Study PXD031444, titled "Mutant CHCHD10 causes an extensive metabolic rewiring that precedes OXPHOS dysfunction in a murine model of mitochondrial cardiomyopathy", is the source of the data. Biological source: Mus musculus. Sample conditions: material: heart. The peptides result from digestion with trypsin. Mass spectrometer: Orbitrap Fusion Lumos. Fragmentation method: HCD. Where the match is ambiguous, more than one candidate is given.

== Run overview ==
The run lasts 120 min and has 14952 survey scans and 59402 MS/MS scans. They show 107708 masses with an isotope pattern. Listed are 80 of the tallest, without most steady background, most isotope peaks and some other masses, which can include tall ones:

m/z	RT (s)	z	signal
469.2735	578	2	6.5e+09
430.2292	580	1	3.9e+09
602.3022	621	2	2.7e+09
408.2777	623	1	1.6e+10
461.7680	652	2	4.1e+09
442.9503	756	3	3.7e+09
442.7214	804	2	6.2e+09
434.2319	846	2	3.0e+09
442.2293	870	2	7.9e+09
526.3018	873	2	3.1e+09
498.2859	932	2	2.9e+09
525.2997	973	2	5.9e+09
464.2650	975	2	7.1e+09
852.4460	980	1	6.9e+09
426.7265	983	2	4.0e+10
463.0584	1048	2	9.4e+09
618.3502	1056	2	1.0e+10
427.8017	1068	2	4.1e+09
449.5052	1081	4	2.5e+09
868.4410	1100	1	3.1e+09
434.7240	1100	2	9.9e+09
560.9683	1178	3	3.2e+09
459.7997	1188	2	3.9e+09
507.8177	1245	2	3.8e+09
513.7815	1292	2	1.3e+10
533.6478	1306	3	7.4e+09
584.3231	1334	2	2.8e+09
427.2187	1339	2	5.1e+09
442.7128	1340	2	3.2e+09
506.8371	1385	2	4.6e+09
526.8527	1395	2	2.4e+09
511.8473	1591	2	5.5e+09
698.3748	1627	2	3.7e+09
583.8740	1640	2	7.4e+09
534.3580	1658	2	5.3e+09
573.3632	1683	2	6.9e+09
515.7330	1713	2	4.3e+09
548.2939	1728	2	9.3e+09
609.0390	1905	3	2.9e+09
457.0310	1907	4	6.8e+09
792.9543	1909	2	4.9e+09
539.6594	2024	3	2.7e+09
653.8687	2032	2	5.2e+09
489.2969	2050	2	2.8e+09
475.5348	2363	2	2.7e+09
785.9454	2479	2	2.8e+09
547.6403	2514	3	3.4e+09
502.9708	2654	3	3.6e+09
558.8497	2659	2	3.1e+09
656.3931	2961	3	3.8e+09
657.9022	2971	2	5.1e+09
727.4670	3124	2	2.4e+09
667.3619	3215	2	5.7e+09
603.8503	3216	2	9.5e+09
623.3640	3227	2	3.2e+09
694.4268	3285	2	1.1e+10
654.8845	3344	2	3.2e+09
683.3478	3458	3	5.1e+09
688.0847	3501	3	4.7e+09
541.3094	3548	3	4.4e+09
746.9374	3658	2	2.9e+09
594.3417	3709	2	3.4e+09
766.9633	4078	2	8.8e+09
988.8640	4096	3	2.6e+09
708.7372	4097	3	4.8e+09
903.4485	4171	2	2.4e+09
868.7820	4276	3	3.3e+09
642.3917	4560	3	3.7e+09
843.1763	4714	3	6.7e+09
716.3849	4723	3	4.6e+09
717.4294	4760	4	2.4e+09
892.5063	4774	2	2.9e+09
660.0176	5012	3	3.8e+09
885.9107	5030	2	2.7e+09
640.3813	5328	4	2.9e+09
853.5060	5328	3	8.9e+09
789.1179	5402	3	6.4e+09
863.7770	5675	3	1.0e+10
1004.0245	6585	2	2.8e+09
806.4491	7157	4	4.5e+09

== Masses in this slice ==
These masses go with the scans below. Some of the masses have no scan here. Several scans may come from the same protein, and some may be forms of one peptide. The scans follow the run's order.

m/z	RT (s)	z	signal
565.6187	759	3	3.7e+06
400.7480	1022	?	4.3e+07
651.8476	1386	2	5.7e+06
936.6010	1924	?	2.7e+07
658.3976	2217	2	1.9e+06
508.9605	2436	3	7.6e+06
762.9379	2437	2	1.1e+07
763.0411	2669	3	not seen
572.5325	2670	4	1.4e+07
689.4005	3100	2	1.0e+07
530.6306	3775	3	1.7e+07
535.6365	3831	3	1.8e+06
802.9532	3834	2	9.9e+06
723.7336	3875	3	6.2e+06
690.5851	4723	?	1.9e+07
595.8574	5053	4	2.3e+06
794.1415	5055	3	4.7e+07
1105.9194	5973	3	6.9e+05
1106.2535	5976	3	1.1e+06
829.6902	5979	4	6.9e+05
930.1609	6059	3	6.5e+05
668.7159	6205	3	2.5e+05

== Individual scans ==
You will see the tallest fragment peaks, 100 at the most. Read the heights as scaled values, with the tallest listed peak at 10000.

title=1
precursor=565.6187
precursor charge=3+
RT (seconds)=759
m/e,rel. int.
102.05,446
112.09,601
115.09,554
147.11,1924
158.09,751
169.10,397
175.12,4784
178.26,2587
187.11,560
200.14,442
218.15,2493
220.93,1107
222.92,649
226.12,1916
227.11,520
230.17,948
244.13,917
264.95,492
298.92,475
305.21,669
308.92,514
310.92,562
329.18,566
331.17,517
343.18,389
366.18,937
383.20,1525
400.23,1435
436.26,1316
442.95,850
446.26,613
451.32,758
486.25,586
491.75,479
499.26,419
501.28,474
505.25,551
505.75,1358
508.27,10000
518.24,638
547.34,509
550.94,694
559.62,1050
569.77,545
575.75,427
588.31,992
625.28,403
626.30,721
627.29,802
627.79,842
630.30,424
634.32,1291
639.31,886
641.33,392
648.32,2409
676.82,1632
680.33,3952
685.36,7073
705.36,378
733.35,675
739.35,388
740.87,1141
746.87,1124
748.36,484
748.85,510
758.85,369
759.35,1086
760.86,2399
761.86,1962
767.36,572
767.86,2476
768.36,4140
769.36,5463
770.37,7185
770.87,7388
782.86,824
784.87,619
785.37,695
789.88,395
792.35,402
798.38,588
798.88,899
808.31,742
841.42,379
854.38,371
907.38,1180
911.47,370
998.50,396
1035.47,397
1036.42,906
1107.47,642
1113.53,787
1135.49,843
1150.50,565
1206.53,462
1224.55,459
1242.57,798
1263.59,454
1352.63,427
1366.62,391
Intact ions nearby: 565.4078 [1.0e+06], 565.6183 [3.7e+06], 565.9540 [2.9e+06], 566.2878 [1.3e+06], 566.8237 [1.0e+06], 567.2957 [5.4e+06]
Peptide call: [+304.2071]-MEDSSRPSTPQR
Match probability: 0.99
Marked peaks: 102.05 imm. E, 112.09 imm. R-NH3, 158.09 y1-NH3, 175.12 y1, 305.21 cleaved tag, 331.17 internal-SSR, 343.18 y6++, 383.20 y3-NH3, 400.23 y3, 436.26 b1, 499.26 y9-H2O++, 501.28 y4, 505.75 b6++, 508.27 y9++, 559.62 precursor-H2O+++, 588.31 y5, 630.30 y11++, 639.31 b9-H2O++, 648.32 b9++, 680.33 b3, 685.36 y6, 760.86 b11++, 767.36 b4, 854.38 b5, 911.47 y8-NH3, 998.50 y9-NH3, 1113.53 y10-NH3, 1242.57 y11-NH3

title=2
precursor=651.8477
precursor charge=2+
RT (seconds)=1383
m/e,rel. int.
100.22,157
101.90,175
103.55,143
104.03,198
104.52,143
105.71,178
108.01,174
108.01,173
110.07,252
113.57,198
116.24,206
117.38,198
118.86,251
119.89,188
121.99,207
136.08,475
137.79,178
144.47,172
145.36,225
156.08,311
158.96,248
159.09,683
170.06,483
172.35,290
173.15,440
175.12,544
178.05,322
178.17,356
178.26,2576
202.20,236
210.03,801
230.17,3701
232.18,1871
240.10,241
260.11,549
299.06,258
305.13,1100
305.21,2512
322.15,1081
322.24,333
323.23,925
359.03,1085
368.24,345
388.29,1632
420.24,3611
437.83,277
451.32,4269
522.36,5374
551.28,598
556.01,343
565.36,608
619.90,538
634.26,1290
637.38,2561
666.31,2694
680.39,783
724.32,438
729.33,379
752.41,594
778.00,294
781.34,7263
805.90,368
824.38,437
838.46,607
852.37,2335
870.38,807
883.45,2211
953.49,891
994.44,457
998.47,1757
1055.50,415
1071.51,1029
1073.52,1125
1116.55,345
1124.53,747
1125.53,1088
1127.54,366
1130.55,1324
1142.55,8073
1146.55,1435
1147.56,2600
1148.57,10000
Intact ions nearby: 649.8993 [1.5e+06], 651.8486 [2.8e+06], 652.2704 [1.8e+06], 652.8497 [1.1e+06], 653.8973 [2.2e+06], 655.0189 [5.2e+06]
Peptide call: no peptide assigned

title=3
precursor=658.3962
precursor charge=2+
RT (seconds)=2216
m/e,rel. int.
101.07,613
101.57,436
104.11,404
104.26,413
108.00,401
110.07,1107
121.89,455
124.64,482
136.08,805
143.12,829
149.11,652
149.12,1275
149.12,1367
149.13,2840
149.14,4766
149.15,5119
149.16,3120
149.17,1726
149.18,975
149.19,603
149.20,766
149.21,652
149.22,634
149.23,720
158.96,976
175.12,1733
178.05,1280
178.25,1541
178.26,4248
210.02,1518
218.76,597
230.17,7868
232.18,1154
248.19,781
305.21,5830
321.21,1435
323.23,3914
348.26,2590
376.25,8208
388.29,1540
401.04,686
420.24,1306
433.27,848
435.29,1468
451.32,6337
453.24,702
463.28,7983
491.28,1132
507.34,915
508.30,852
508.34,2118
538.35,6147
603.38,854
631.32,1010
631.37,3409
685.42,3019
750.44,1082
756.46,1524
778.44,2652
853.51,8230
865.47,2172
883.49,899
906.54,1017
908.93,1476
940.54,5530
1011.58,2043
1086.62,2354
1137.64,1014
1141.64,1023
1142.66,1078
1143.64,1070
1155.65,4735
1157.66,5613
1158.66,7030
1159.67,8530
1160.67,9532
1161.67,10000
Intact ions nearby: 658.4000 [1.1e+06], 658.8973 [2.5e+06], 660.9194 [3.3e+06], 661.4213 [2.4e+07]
Peptide call: [+304.2071]-ASPAFSK[+304.2071]
Match probability: 0.99
Marked peaks: 305.21 cleaved tag, 348.26 a1, 376.25 b1, 435.29 a2, 451.32 y1, 463.28 b2, 538.35 y2, 603.38 a4, 631.37 b4, 685.42 y3, 756.46 y4, 778.44 b5, 853.51 y5, 865.47 b6, 940.54 y6

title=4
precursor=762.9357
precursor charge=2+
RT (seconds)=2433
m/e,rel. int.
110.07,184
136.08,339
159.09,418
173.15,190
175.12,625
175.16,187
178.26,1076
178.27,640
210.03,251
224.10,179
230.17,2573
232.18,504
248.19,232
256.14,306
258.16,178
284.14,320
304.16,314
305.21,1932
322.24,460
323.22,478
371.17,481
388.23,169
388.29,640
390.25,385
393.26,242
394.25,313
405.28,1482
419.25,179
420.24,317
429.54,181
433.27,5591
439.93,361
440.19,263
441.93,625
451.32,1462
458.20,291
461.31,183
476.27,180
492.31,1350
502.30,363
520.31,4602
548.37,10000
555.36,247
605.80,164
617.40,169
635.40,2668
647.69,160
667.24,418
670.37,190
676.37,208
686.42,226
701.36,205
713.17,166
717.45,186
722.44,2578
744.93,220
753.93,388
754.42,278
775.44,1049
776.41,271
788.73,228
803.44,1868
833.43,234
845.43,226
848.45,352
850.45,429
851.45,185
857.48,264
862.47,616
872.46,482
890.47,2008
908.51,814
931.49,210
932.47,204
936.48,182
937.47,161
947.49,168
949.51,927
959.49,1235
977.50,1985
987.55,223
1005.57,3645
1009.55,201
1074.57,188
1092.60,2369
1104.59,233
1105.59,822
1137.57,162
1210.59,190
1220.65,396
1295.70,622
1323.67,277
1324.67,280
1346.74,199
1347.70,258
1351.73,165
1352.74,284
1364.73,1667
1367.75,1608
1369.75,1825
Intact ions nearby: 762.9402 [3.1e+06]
Peptide call: [+304.2071]-QSPWSSPK[+304.2071]
Match probability: 0.99
Marked peaks: 159.09 imm. W, 256.14 internal-PW-CO, 284.14 internal-PW, 305.21 cleaved tag, 371.17 internal-SPW, 405.28 a1, 433.27 b1, 451.32 y1, 458.20 internal-SPWS, 492.31 a2, 502.30 b2-H2O, 520.31 b2, 548.37 y2, 617.40 y3-H2O, 635.40 y3, 722.44 y4, 753.93 precursor-H2O++, 754.42 precursor-NH3++, 775.44 a4, 803.44 b4, 862.47 a5, 872.46 b5-H2O, 890.47 b5, 908.51 y5, 949.51 a6, 959.49 b6-H2O, 977.50 b6, 987.55 y6-H2O, 1005.57 y6, 1092.60 y7

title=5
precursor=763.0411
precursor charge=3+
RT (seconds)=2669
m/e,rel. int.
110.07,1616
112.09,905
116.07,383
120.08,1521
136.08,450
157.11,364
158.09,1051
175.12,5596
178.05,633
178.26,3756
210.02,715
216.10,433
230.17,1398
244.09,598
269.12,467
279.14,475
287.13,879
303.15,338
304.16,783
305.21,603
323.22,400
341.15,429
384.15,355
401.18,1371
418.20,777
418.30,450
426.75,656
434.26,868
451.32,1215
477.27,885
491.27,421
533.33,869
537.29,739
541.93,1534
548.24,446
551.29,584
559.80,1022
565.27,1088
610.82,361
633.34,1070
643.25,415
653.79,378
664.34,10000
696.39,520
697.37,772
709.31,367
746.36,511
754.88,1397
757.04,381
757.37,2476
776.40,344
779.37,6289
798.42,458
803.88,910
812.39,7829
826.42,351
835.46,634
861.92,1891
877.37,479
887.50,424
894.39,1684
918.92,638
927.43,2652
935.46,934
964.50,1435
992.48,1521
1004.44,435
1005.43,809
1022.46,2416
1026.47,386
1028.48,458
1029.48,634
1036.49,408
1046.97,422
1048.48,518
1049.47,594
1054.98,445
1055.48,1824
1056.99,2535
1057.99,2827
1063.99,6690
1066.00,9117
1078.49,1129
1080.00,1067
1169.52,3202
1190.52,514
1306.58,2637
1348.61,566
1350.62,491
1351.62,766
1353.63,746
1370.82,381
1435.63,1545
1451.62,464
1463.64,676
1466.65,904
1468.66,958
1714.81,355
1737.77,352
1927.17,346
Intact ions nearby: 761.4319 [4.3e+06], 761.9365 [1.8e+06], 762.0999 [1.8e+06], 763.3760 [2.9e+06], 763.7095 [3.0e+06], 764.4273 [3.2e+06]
Peptide call: [+304.2071]-EVYREHFQDDVFNER
Match probability: 0.99
Marked peaks: 110.07 imm. H, 112.09 imm. R-NH3, 120.08 imm. F, 136.08 imm. Y, 157.11 y1-H2O, 158.09 y1-NH3, 175.12 y1, 216.10 internal-QD-CO, 244.09 internal-QD, 287.13 y2-NH3, 304.16 y2, 305.21 cleaved tag, 401.18 y3-NH3, 418.20 y3, 426.75 b4++, 434.26 b1, 491.27 b5++, 533.33 b2, 548.24 y4-NH3, 551.29 b6-NH3++, 559.80 b6++, 565.27 y4, 633.34 b7++, 653.79 y10++, 664.34 y5, 696.39 b3, 697.37 b8++, 709.31 y11-H2O++, 746.36 b9-NH3++, 754.88 b9++, 757.04 precursor-H2O+++, 757.37 precursor-NH3+++, 779.37 y6, 803.88 b10-NH3++, 812.39 b10++, 835.46 b4-NH3, 861.92 b11++, 877.37 y7-NH3, 894.39 y7, 918.92 y14-NH3++, 927.43 y14++, 935.46 b12++, 964.50 b5-NH3, 992.48 b13++, 1004.44 y8-H2O, 1005.43 y8-NH3, 1022.46 y8, 1048.48 b14-NH3++, 1169.52 y9, 1306.58 y10, 1435.63 y11, 1737.77 y13-NH3

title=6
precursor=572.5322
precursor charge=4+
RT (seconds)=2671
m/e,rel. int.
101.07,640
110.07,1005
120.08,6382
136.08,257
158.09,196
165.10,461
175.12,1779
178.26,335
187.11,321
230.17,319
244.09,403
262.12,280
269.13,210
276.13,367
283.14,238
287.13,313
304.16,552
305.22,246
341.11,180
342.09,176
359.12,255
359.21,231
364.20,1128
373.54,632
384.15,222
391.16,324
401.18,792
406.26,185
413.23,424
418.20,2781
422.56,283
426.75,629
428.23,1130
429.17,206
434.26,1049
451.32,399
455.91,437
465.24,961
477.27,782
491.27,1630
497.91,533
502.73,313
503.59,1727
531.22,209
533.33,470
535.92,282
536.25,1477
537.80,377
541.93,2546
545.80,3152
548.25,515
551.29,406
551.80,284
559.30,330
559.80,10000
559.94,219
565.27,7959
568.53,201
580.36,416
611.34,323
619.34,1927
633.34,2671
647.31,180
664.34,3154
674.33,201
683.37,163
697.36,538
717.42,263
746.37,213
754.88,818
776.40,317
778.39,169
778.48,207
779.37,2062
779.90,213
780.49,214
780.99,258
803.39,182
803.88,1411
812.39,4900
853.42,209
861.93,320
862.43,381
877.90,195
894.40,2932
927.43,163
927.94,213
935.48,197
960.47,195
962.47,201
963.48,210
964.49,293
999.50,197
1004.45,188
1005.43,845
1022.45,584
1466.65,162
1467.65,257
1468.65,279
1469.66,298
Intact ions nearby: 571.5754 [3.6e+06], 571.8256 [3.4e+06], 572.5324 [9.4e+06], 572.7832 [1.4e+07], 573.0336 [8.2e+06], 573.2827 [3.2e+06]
Same neutral mass as scan 5, in a different charge state and at about the same time. Shared peaks include scan 5's y2, y3, y4, y5, y6, y7, y8 and y14++.
Peptide call: [+304.2071]-EVYREHFQDDVFNER
Match probability: 0.99
Marked peaks: 101.07 imm. Q, 110.07 imm. H, 120.08 imm. F, 136.08 imm. Y, 158.09 y1-NH3, 175.12 y1, 244.09 internal-QD, 262.12 internal-FN, 276.13 internal-FQ, 283.14 y4++, 287.13 y2-NH3, 304.16 y2, 305.22 cleaved tag, 359.12 internal-QDD, 373.54 b6+++, 391.16 internal-FQD, 401.18 y3-NH3, 406.26 a1, 418.20 y3, 422.56 b7+++, 426.75 b4++, 434.26 b1, 465.24 b8+++, 491.27 b5++, 502.73 y8-H2O++, 503.59 b9+++, 533.33 b2, 541.93 b10+++, 548.25 y4-NH3, 551.29 b6-NH3++, 559.80 b6++, 565.27 y4, 633.34 b7++, 647.31 y5-NH3, 664.34 y5, 697.36 b8++, 746.37 b9-NH3++, 754.88 b9++, 779.37 y6, 803.39 b10-H2O++, 803.88 b10-NH3++, 812.39 b10++, 853.42 b11-NH3++, 861.93 b11++, 862.43 b11++ iso1, 877.90 y13++, 894.40 y7, 927.43 y14++, 927.94 y14++ iso1, 1004.45 y8-H2O, 1005.43 y8-NH3, 1022.45 y8

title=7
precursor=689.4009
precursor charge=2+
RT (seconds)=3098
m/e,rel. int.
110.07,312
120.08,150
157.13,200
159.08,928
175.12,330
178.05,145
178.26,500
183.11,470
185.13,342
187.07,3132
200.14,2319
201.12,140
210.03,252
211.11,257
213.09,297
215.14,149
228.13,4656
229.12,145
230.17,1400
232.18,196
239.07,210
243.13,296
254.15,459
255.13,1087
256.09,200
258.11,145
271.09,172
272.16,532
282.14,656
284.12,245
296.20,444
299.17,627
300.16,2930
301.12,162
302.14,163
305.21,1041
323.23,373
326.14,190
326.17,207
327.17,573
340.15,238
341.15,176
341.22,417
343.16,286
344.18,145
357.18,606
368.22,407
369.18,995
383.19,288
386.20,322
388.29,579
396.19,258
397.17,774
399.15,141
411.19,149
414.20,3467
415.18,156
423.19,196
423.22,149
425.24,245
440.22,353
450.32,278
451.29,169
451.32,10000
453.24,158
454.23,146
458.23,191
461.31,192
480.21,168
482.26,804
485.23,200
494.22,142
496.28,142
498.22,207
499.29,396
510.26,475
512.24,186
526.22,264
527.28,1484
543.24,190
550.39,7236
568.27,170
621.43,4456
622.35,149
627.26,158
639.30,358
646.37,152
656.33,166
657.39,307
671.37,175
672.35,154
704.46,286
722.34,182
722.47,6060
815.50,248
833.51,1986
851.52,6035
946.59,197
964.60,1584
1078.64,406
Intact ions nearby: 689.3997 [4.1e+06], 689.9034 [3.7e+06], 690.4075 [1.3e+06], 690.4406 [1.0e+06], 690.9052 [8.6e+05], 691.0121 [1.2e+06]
Peptide call: DALNIETAVK[+304.2071]
Match probability: 0.99
Marked peaks: 157.13 internal-AL-CO, 159.08 a2, 185.13 internal-AL, 187.07 b2, 200.14 internal-LN-CO, 215.14 internal-IE-CO, 228.13 internal-LN, 243.13 internal-IE, 272.16 a3, 282.14 b3-H2O, 284.12 internal-ETA-H2O, 299.17 internal-ALN, 300.16 b3, 302.14 internal-ETA, 305.21 cleaved tag, 326.17 internal-IET-H2O, 341.22 internal-LNI, 344.18 internal-IET, 357.18 internal-NIE, 386.20 a4, 396.19 b4-H2O, 397.17 b4-NH3, 414.20 b4, 451.32 y1, 458.23 internal-NIET, 499.29 a5, 510.26 b5-NH3, 527.28 b5, 550.39 y2, 621.43 y3, 639.30 b6-NH3, 656.33 b6, 704.46 y4-H2O, 722.47 y4, 833.51 y5-H2O, 851.52 y5, 946.59 y6-H2O, 964.60 y6, 1078.64 y7

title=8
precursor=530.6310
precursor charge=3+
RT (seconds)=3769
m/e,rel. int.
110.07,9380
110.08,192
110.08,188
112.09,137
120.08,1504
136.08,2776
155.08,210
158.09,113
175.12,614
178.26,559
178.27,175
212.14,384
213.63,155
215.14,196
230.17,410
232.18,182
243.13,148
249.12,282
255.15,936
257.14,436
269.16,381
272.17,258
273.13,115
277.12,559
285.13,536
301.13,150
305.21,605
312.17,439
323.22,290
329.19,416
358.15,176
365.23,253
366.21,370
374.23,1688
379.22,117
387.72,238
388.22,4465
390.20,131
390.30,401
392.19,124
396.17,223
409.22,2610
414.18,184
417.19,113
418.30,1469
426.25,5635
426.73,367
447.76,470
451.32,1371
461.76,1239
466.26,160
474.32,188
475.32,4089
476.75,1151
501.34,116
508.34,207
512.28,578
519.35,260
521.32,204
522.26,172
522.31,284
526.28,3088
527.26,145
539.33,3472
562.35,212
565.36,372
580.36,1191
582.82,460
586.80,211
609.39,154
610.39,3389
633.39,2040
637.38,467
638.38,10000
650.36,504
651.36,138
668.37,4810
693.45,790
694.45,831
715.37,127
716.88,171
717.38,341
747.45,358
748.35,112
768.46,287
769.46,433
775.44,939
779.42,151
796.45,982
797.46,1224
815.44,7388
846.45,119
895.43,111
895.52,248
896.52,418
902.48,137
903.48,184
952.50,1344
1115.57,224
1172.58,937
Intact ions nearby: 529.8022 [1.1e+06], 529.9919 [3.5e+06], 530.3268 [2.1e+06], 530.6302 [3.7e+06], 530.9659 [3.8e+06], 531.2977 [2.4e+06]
Peptide call: [+304.2071]-LGYHFELPGPR
Match probability: 0.99
Marked peaks: 110.07 imm. H, 112.09 imm. R-NH3, 120.08 imm. F, 136.08 imm. Y, 155.08 internal-PG, 158.09 y1-NH3, 175.12 y1, 213.63 y4++, 215.14 internal-EL-CO, 243.13 internal-EL, 249.12 internal-FE-CO, 255.15 y2-NH3, 257.14 internal-HF-CO, 272.17 y2, 273.13 internal-YH-CO, 277.12 internal-FE, 285.13 internal-HF, 301.13 internal-YH, 305.21 cleaved tag, 312.17 y3-NH3, 329.19 y3, 358.15 internal-GYH, 379.22 b4-H2O++, 388.22 b4++, 390.20 internal-FEL, 390.30 a1, 396.17 internal-HFE-H2O, 409.22 y4-NH3, 414.18 internal-HFE, 418.30 b1, 426.25 y4, 461.76 b5++, 475.32 b2, 476.75 y8++, 522.31 y5-NH3, 526.28 b6++, 527.26 internal-HFEL, 539.33 y5, 582.82 b7++, 586.80 y10++, 610.39 a3, 638.38 b3, 650.36 y6-H2O, 668.37 y6, 747.45 a4, 775.44 b4, 815.44 y7, 952.50 y8, 1115.57 y9, 1172.58 y10
Likely co-fragmented peptide: [+304.2071]-ITNYVIEK[+304.2071] (3+, m/z 529.99): 451.32 y1, 519.35 b2, 580.36 y2, 633.39 b3, 693.45 y3, 796.45 b4, 895.52 b5

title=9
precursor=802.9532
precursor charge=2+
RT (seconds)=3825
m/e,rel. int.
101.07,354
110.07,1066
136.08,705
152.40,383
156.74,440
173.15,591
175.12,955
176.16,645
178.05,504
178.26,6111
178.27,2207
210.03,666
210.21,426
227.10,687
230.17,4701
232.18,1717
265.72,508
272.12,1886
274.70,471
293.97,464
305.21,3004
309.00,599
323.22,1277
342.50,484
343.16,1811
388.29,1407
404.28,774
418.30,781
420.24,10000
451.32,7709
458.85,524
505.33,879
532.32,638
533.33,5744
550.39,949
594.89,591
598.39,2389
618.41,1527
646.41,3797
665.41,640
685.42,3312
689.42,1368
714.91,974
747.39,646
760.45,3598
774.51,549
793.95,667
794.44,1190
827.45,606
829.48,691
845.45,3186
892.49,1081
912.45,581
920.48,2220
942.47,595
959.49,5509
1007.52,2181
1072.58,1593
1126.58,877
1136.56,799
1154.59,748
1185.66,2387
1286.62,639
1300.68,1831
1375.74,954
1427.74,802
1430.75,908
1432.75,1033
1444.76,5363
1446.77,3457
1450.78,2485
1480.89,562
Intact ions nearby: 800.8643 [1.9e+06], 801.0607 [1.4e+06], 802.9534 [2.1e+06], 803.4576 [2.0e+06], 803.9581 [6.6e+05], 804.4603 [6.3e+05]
Peptide call: [+304.2071]-DLLNC[+57.0215]SFK[+304.2071]
Match probability: 0.99
Marked peaks: 305.21 cleaved tag, 420.24 b1, 451.32 y1, 505.33 a2, 533.33 b2, 598.39 y2, 618.41 a3, 646.41 b3, 685.42 y3, 760.45 b4, 794.44 precursor-NH3++, 827.45 y4-H2O, 845.45 y4, 892.49 a5, 920.48 b5, 942.47 y5-NH3, 959.49 y5, 1007.52 b6, 1072.58 y6, 1154.59 b7, 1185.66 y7

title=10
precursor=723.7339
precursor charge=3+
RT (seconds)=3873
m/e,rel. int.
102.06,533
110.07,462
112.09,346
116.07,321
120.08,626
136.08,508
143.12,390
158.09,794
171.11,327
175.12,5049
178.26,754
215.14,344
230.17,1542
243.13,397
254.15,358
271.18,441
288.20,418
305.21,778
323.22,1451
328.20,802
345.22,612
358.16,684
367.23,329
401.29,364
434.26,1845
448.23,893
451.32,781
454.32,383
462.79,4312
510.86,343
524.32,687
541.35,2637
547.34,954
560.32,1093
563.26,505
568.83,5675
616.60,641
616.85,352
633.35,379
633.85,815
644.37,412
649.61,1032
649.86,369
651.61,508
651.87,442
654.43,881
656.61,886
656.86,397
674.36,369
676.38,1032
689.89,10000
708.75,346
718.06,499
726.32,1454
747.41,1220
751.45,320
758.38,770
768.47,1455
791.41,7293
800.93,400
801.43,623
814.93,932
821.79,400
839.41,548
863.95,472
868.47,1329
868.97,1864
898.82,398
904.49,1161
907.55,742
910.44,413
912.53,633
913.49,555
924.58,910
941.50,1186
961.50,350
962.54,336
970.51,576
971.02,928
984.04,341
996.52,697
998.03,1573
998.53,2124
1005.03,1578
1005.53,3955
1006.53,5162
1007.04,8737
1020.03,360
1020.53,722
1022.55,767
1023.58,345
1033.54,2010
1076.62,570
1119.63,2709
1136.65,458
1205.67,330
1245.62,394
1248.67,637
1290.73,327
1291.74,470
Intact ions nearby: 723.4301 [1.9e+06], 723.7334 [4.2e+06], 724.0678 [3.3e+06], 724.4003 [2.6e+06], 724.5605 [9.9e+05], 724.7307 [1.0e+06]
Peptide call: [+304.2071]-ELEDIEPDRNLPVGLR
Match probability: 0.99
Marked peaks: 102.06 imm. E, 112.09 imm. R-NH3, 143.12 internal-GL-CO, 158.09 y1-NH3, 171.11 internal-GL, 175.12 y1, 215.14 internal-LE-CO, 243.13 internal-LE, 254.15 internal-PVG, 271.18 y5++, 288.20 y2, 305.21 cleaved tag, 328.20 y3-NH3, 345.22 y3, 358.16 internal-LED, 367.23 internal-LPVG, 434.26 b1, 462.79 y8++, 524.32 y5-NH3, 541.35 y5, 547.34 b2, 560.32 y10-NH3++, 568.83 y10++, 633.35 y11++, 654.43 y6, 676.38 b3, 689.89 y12++, 718.06 precursor-NH3+++, 747.41 y13++, 751.45 y7-NH3, 758.38 b10++, 768.47 y7, 791.41 b4, 814.93 b11++, 868.47 y15++, 868.97 y15++ iso1, 904.49 b5, 907.55 y8-NH3, 924.58 y8, 941.50 b14++, 1033.54 b6, 1119.63 y10-NH3, 1136.65 y10, 1245.62 b8, 1248.67 y11-NH3

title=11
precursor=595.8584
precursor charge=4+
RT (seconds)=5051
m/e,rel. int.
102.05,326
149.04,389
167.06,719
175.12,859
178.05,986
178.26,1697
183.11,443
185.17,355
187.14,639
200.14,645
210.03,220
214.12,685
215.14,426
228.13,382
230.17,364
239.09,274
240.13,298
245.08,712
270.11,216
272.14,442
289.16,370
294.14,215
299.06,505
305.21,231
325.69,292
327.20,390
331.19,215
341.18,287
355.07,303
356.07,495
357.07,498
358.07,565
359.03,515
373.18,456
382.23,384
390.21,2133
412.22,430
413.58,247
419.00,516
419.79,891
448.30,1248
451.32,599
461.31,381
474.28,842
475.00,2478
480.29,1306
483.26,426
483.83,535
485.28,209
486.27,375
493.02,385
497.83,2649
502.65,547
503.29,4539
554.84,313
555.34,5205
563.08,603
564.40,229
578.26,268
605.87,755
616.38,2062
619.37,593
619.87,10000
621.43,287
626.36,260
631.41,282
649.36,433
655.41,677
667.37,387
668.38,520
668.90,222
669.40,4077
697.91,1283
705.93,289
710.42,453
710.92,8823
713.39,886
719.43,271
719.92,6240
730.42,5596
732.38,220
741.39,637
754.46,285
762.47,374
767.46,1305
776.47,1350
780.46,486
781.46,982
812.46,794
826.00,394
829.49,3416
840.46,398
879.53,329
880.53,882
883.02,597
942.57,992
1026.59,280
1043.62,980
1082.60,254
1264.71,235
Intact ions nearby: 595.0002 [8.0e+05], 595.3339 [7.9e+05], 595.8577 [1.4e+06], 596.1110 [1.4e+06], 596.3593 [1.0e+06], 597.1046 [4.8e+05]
Peptide call: [+304.2071]-TK[+304.2071]GVDEVTIVNILTNR
Match probability: 0.99
Marked peaks: 102.05 imm. E, 175.12 y1, 187.14 internal-TI-CO, 200.14 internal-NI-CO, 214.12 internal-VN, 215.14 internal-TI, 228.13 internal-NI, 245.08 internal-DE, 272.14 y2-NH3, 289.16 y2, 305.21 cleaved tag, 327.20 internal-IVN, 373.18 y3-NH3, 390.21 y3, 419.79 b2++, 448.30 b3++, 485.28 y4-H2O, 486.27 y4-NH3, 497.83 b4++, 503.29 y4, 555.34 b5++, 616.38 y5, 619.87 b6++, 669.40 b7++, 710.92 b8-H2O++, 713.39 y6-NH3, 719.92 b8++, 730.42 y6, 767.46 b9-H2O++, 776.47 b9++, 812.46 y7-NH3, 826.00 b10++, 829.49 y7, 883.02 b11++, 942.57 y8, 1026.59 y9-NH3, 1043.62 y9

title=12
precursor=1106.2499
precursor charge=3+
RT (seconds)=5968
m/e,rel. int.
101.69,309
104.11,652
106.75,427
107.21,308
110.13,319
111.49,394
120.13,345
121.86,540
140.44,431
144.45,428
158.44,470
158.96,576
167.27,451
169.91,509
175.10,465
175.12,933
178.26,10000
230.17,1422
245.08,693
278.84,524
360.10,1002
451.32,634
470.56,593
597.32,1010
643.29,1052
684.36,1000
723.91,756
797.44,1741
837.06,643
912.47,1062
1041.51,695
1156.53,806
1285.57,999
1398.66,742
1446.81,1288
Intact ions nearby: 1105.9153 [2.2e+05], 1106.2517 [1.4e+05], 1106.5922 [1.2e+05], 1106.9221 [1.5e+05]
Peptide call: [+304.2071]-YESIDEDELLASLSPEELK[+304.2071]ELER at M+1
Match probability: 0.90
Marked peaks: 175.12 y1, 360.10 internal-DED, 597.32 b2, 684.36 b3, 723.91 y9++, 797.44 b4, 912.47 b5, 1041.51 b6, 1156.53 b7, 1285.57 b8, 1398.66 b9, 1446.81 y9

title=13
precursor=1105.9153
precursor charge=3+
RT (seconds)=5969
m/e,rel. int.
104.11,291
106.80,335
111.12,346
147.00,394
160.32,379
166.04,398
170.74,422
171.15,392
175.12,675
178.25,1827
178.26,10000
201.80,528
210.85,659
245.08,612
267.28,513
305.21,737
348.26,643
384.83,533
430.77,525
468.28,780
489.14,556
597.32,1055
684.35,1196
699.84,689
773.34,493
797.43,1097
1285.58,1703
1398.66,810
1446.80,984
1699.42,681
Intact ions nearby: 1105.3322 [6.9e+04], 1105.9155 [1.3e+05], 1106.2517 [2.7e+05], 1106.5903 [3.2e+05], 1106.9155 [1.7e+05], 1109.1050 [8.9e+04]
Peptide call: [+304.2071]-YESIDEDELLASLSPEELK[+304.2071]ELER
Match probability: 0.90
Marked peaks: 175.12 y1, 305.21 cleaved tag, 468.28 b1, 489.14 internal-DEDE, 597.32 b2, 684.35 b3, 797.43 b4, 1285.58 b8, 1398.66 b9, 1446.80 y9

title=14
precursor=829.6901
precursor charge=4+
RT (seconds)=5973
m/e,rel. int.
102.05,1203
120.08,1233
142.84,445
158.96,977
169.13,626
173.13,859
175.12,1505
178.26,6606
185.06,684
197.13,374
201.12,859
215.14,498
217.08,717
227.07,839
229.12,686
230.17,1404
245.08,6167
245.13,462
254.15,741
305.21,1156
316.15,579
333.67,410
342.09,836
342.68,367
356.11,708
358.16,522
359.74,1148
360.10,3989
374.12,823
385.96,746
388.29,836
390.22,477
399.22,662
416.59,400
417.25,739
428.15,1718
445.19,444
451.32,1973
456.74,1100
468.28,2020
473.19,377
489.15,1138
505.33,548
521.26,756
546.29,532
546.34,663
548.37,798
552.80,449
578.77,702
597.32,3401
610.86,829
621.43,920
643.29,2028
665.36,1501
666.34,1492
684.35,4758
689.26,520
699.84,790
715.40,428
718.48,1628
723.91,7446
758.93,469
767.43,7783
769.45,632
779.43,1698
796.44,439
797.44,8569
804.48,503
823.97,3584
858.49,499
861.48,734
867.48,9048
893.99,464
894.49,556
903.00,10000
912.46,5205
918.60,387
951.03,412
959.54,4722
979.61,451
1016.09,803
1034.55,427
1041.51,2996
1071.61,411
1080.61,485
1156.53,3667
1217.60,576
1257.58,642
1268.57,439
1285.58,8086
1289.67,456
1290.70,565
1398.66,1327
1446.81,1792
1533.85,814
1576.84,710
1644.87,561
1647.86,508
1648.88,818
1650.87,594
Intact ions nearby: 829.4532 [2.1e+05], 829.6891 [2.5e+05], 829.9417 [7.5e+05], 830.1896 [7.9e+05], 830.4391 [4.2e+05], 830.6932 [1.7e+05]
The same neutral mass as scan 13, in a different charge state and at about the same time. Recurring here: that scan's b1, b2, b3, b4, b8, b9, y1 and y9.
Peptide call: [+304.2071]-YESIDEDELLASLSPEELK[+304.2071]ELER
Match probability: 0.99
Marked peaks: 102.05 imm. E, 173.13 internal-SI-CO, 175.12 y1, 201.12 internal-SI, 217.08 internal-ES, 227.07 internal-DE-H2O, 229.12 internal-ID, 245.08 internal-DE, 305.21 cleaved tag, 316.15 internal-SID, 342.09 internal-DED-H2O, 356.11 internal-EDE-H2O, 358.16 internal-IDE, 360.10 internal-DED, 374.12 internal-EDE, 417.25 y3, 445.19 internal-ESID, 468.28 b1, 473.19 internal-IDED, 489.15 internal-DEDE, 546.29 y4, 546.34 y6++, 597.32 b2, 610.86 y7++, 666.34 b3-H2O, 684.35 b3, 715.40 y9-NH3++, 723.91 y9++, 767.43 y10++, 769.45 a4, 779.43 b4-H2O, 797.44 b4, 804.48 internal-EELK[+304.2071], 823.97 y11++, 858.49 y12-H2O++, 867.48 y12++, 893.99 y13-H2O++, 894.49 y13-NH3++, 903.00 y13++, 912.46 b5, 951.03 y14-NH3++, 959.54 y14++, 1016.09 y15++, 1041.51 b6, 1071.61 y16-H2O++, 1080.61 y16++, 1156.53 b7, 1257.58 a8, 1285.58 b8, 1398.66 b9, 1446.81 y9, 1533.85 y10

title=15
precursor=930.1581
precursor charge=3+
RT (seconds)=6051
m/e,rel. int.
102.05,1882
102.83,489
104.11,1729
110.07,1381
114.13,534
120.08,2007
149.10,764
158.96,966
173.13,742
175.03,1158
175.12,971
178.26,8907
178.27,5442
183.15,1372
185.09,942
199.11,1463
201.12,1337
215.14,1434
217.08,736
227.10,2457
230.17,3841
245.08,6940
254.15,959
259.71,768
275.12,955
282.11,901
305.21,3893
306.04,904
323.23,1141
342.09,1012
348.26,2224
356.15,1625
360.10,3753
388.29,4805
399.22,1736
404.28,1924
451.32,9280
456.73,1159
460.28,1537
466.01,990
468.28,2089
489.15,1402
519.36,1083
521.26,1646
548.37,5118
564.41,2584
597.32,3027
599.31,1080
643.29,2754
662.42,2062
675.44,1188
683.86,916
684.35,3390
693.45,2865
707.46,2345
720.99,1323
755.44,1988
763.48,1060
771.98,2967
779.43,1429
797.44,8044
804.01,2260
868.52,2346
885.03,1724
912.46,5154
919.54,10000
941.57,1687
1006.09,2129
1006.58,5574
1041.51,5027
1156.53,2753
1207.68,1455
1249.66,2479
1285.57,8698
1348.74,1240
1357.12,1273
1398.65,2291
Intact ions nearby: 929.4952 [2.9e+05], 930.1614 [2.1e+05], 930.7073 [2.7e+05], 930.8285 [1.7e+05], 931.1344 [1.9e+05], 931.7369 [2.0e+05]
Compared with scan 13, the neutral mass is about 527.27 Da lighter. The peaks in common include that scan's b1, b2, b3, b4, b8 and b9. Shifted by that mass: scan 13's y9 to 919.54 (y5 here).
Peptide call: [+304.2071]-YESIDEDELLASLSPEELK[+304.2071]
Match probability: 0.99
Marked peaks: 102.05 imm. E, 305.21 cleaved tag, 342.09 internal-DED-H2O, 356.15 internal-PEE, 360.10 internal-DED, 451.32 y1, 460.28 y5++, 468.28 b1, 489.15 internal-DEDE, 564.41 y2, 597.32 b2, 675.44 y3-H2O, 684.35 b3, 693.45 y3, 779.43 b4-H2O, 797.44 b4, 912.46 b5, 919.54 y5, 1006.58 y6, 1041.51 b6, 1156.53 b7, 1285.57 b8, 1398.65 b9

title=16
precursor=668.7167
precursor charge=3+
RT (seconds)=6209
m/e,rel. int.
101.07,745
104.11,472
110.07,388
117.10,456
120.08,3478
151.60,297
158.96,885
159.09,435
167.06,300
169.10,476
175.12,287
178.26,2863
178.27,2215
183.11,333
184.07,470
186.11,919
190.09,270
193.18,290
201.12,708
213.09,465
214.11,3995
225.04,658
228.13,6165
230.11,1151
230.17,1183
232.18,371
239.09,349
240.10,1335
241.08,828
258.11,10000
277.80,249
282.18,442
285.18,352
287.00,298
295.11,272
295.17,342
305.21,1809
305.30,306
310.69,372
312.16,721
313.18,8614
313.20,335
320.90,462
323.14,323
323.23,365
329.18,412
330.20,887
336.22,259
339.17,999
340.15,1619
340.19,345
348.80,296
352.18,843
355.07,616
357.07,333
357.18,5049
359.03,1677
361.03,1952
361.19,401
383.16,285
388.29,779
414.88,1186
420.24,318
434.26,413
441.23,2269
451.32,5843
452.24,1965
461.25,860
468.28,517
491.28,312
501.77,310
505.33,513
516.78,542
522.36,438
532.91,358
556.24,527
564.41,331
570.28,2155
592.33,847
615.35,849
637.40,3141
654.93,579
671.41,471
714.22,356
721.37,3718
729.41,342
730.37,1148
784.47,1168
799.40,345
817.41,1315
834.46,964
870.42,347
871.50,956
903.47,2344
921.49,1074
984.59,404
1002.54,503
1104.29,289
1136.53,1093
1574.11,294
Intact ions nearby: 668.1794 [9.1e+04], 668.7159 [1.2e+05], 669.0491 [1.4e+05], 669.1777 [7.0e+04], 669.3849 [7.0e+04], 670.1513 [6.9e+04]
Peptide call: [+304.2071]-DATEISVLSFWK[+304.2071]
Match probability: 0.99
Marked peaks: 120.08 imm. F, 159.09 imm. W, 305.21 cleaved tag, 310.69 y2-NH3++, 420.24 b1, 451.32 y1, 491.28 b2, 592.33 b3, 637.40 y2, 721.37 b4, 784.47 y3, 834.46 b5, 871.50 y4, 903.47 b6-H2O, 921.49 b6, 984.59 y5, 1002.54 b7-H2O

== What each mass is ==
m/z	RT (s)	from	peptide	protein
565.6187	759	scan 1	[+304.2071]-MEDSSRPSTPQR	Lmod2
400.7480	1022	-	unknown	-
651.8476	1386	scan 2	unknown	-
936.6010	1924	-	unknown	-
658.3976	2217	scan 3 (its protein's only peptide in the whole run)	[+304.2071]-ASPAFSK[+304.2071]	Yod1 (rests on one peptide)
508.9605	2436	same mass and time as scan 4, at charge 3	[+304.2071]-QSPWSSPK[+304.2071]	Lmod2
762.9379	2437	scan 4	[+304.2071]-QSPWSSPK[+304.2071]	Lmod2
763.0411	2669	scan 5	[+304.2071]-EVYREHFQDDVFNER	Nampt
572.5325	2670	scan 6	[+304.2071]-EVYREHFQDDVFNER	Nampt
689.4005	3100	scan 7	DALNIETAVK[+304.2071]	Anxa2
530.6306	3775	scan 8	[+304.2071]-LGYHFELPGPR	Lmod2
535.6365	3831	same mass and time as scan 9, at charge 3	[+304.2071]-DLLNC[+57.0215]SFK[+304.2071]	Nampt
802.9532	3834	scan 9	[+304.2071]-DLLNC[+57.0215]SFK[+304.2071]	Nampt
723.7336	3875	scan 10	[+304.2071]-ELEDIEPDRNLPVGLR	Lmod2
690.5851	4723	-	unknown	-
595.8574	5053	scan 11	[+304.2071]-TK[+304.2071]GVDEVTIVNILTNR	Anxa2
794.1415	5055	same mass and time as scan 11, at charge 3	[+304.2071]-TK[+304.2071]GVDEVTIVNILTNR	Anxa2
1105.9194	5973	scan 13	[+304.2071]-YESIDEDELLASLSPEELK[+304.2071]ELER	Lmod2
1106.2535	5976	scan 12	[+304.2071]-YESIDEDELLASLSPEELK[+304.2071]ELER at M+1	Lmod2
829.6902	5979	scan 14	[+304.2071]-YESIDEDELLASLSPEELK[+304.2071]ELER	Lmod2
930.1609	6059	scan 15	[+304.2071]-YESIDEDELLASLSPEELK[+304.2071]	Lmod2
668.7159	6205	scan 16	[+304.2071]-DATEISVLSFWK[+304.2071]	Arhgap21

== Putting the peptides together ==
- Scans 1, 4, 8, 10, 12, 13, 14 and 15: 6 peptides of Leiomodin-2 (Lmod2, Q3UHZ5). These scans cover residues 13-51, 338-348, 402-409 and 511-522 of its 550 residues.
- Scans 5, 6 and 9: 2 peptides of Nicotinamide phosphoribosyltransferase (Nampt, Q99KQ4). These scans cover residues 85-99 and 393-400 of its 491 residues.
- Scans 7 and 11: 2 peptides of Annexin A2 (Anxa2, P07356). These scans cover residues 38-63 of its 339 residues.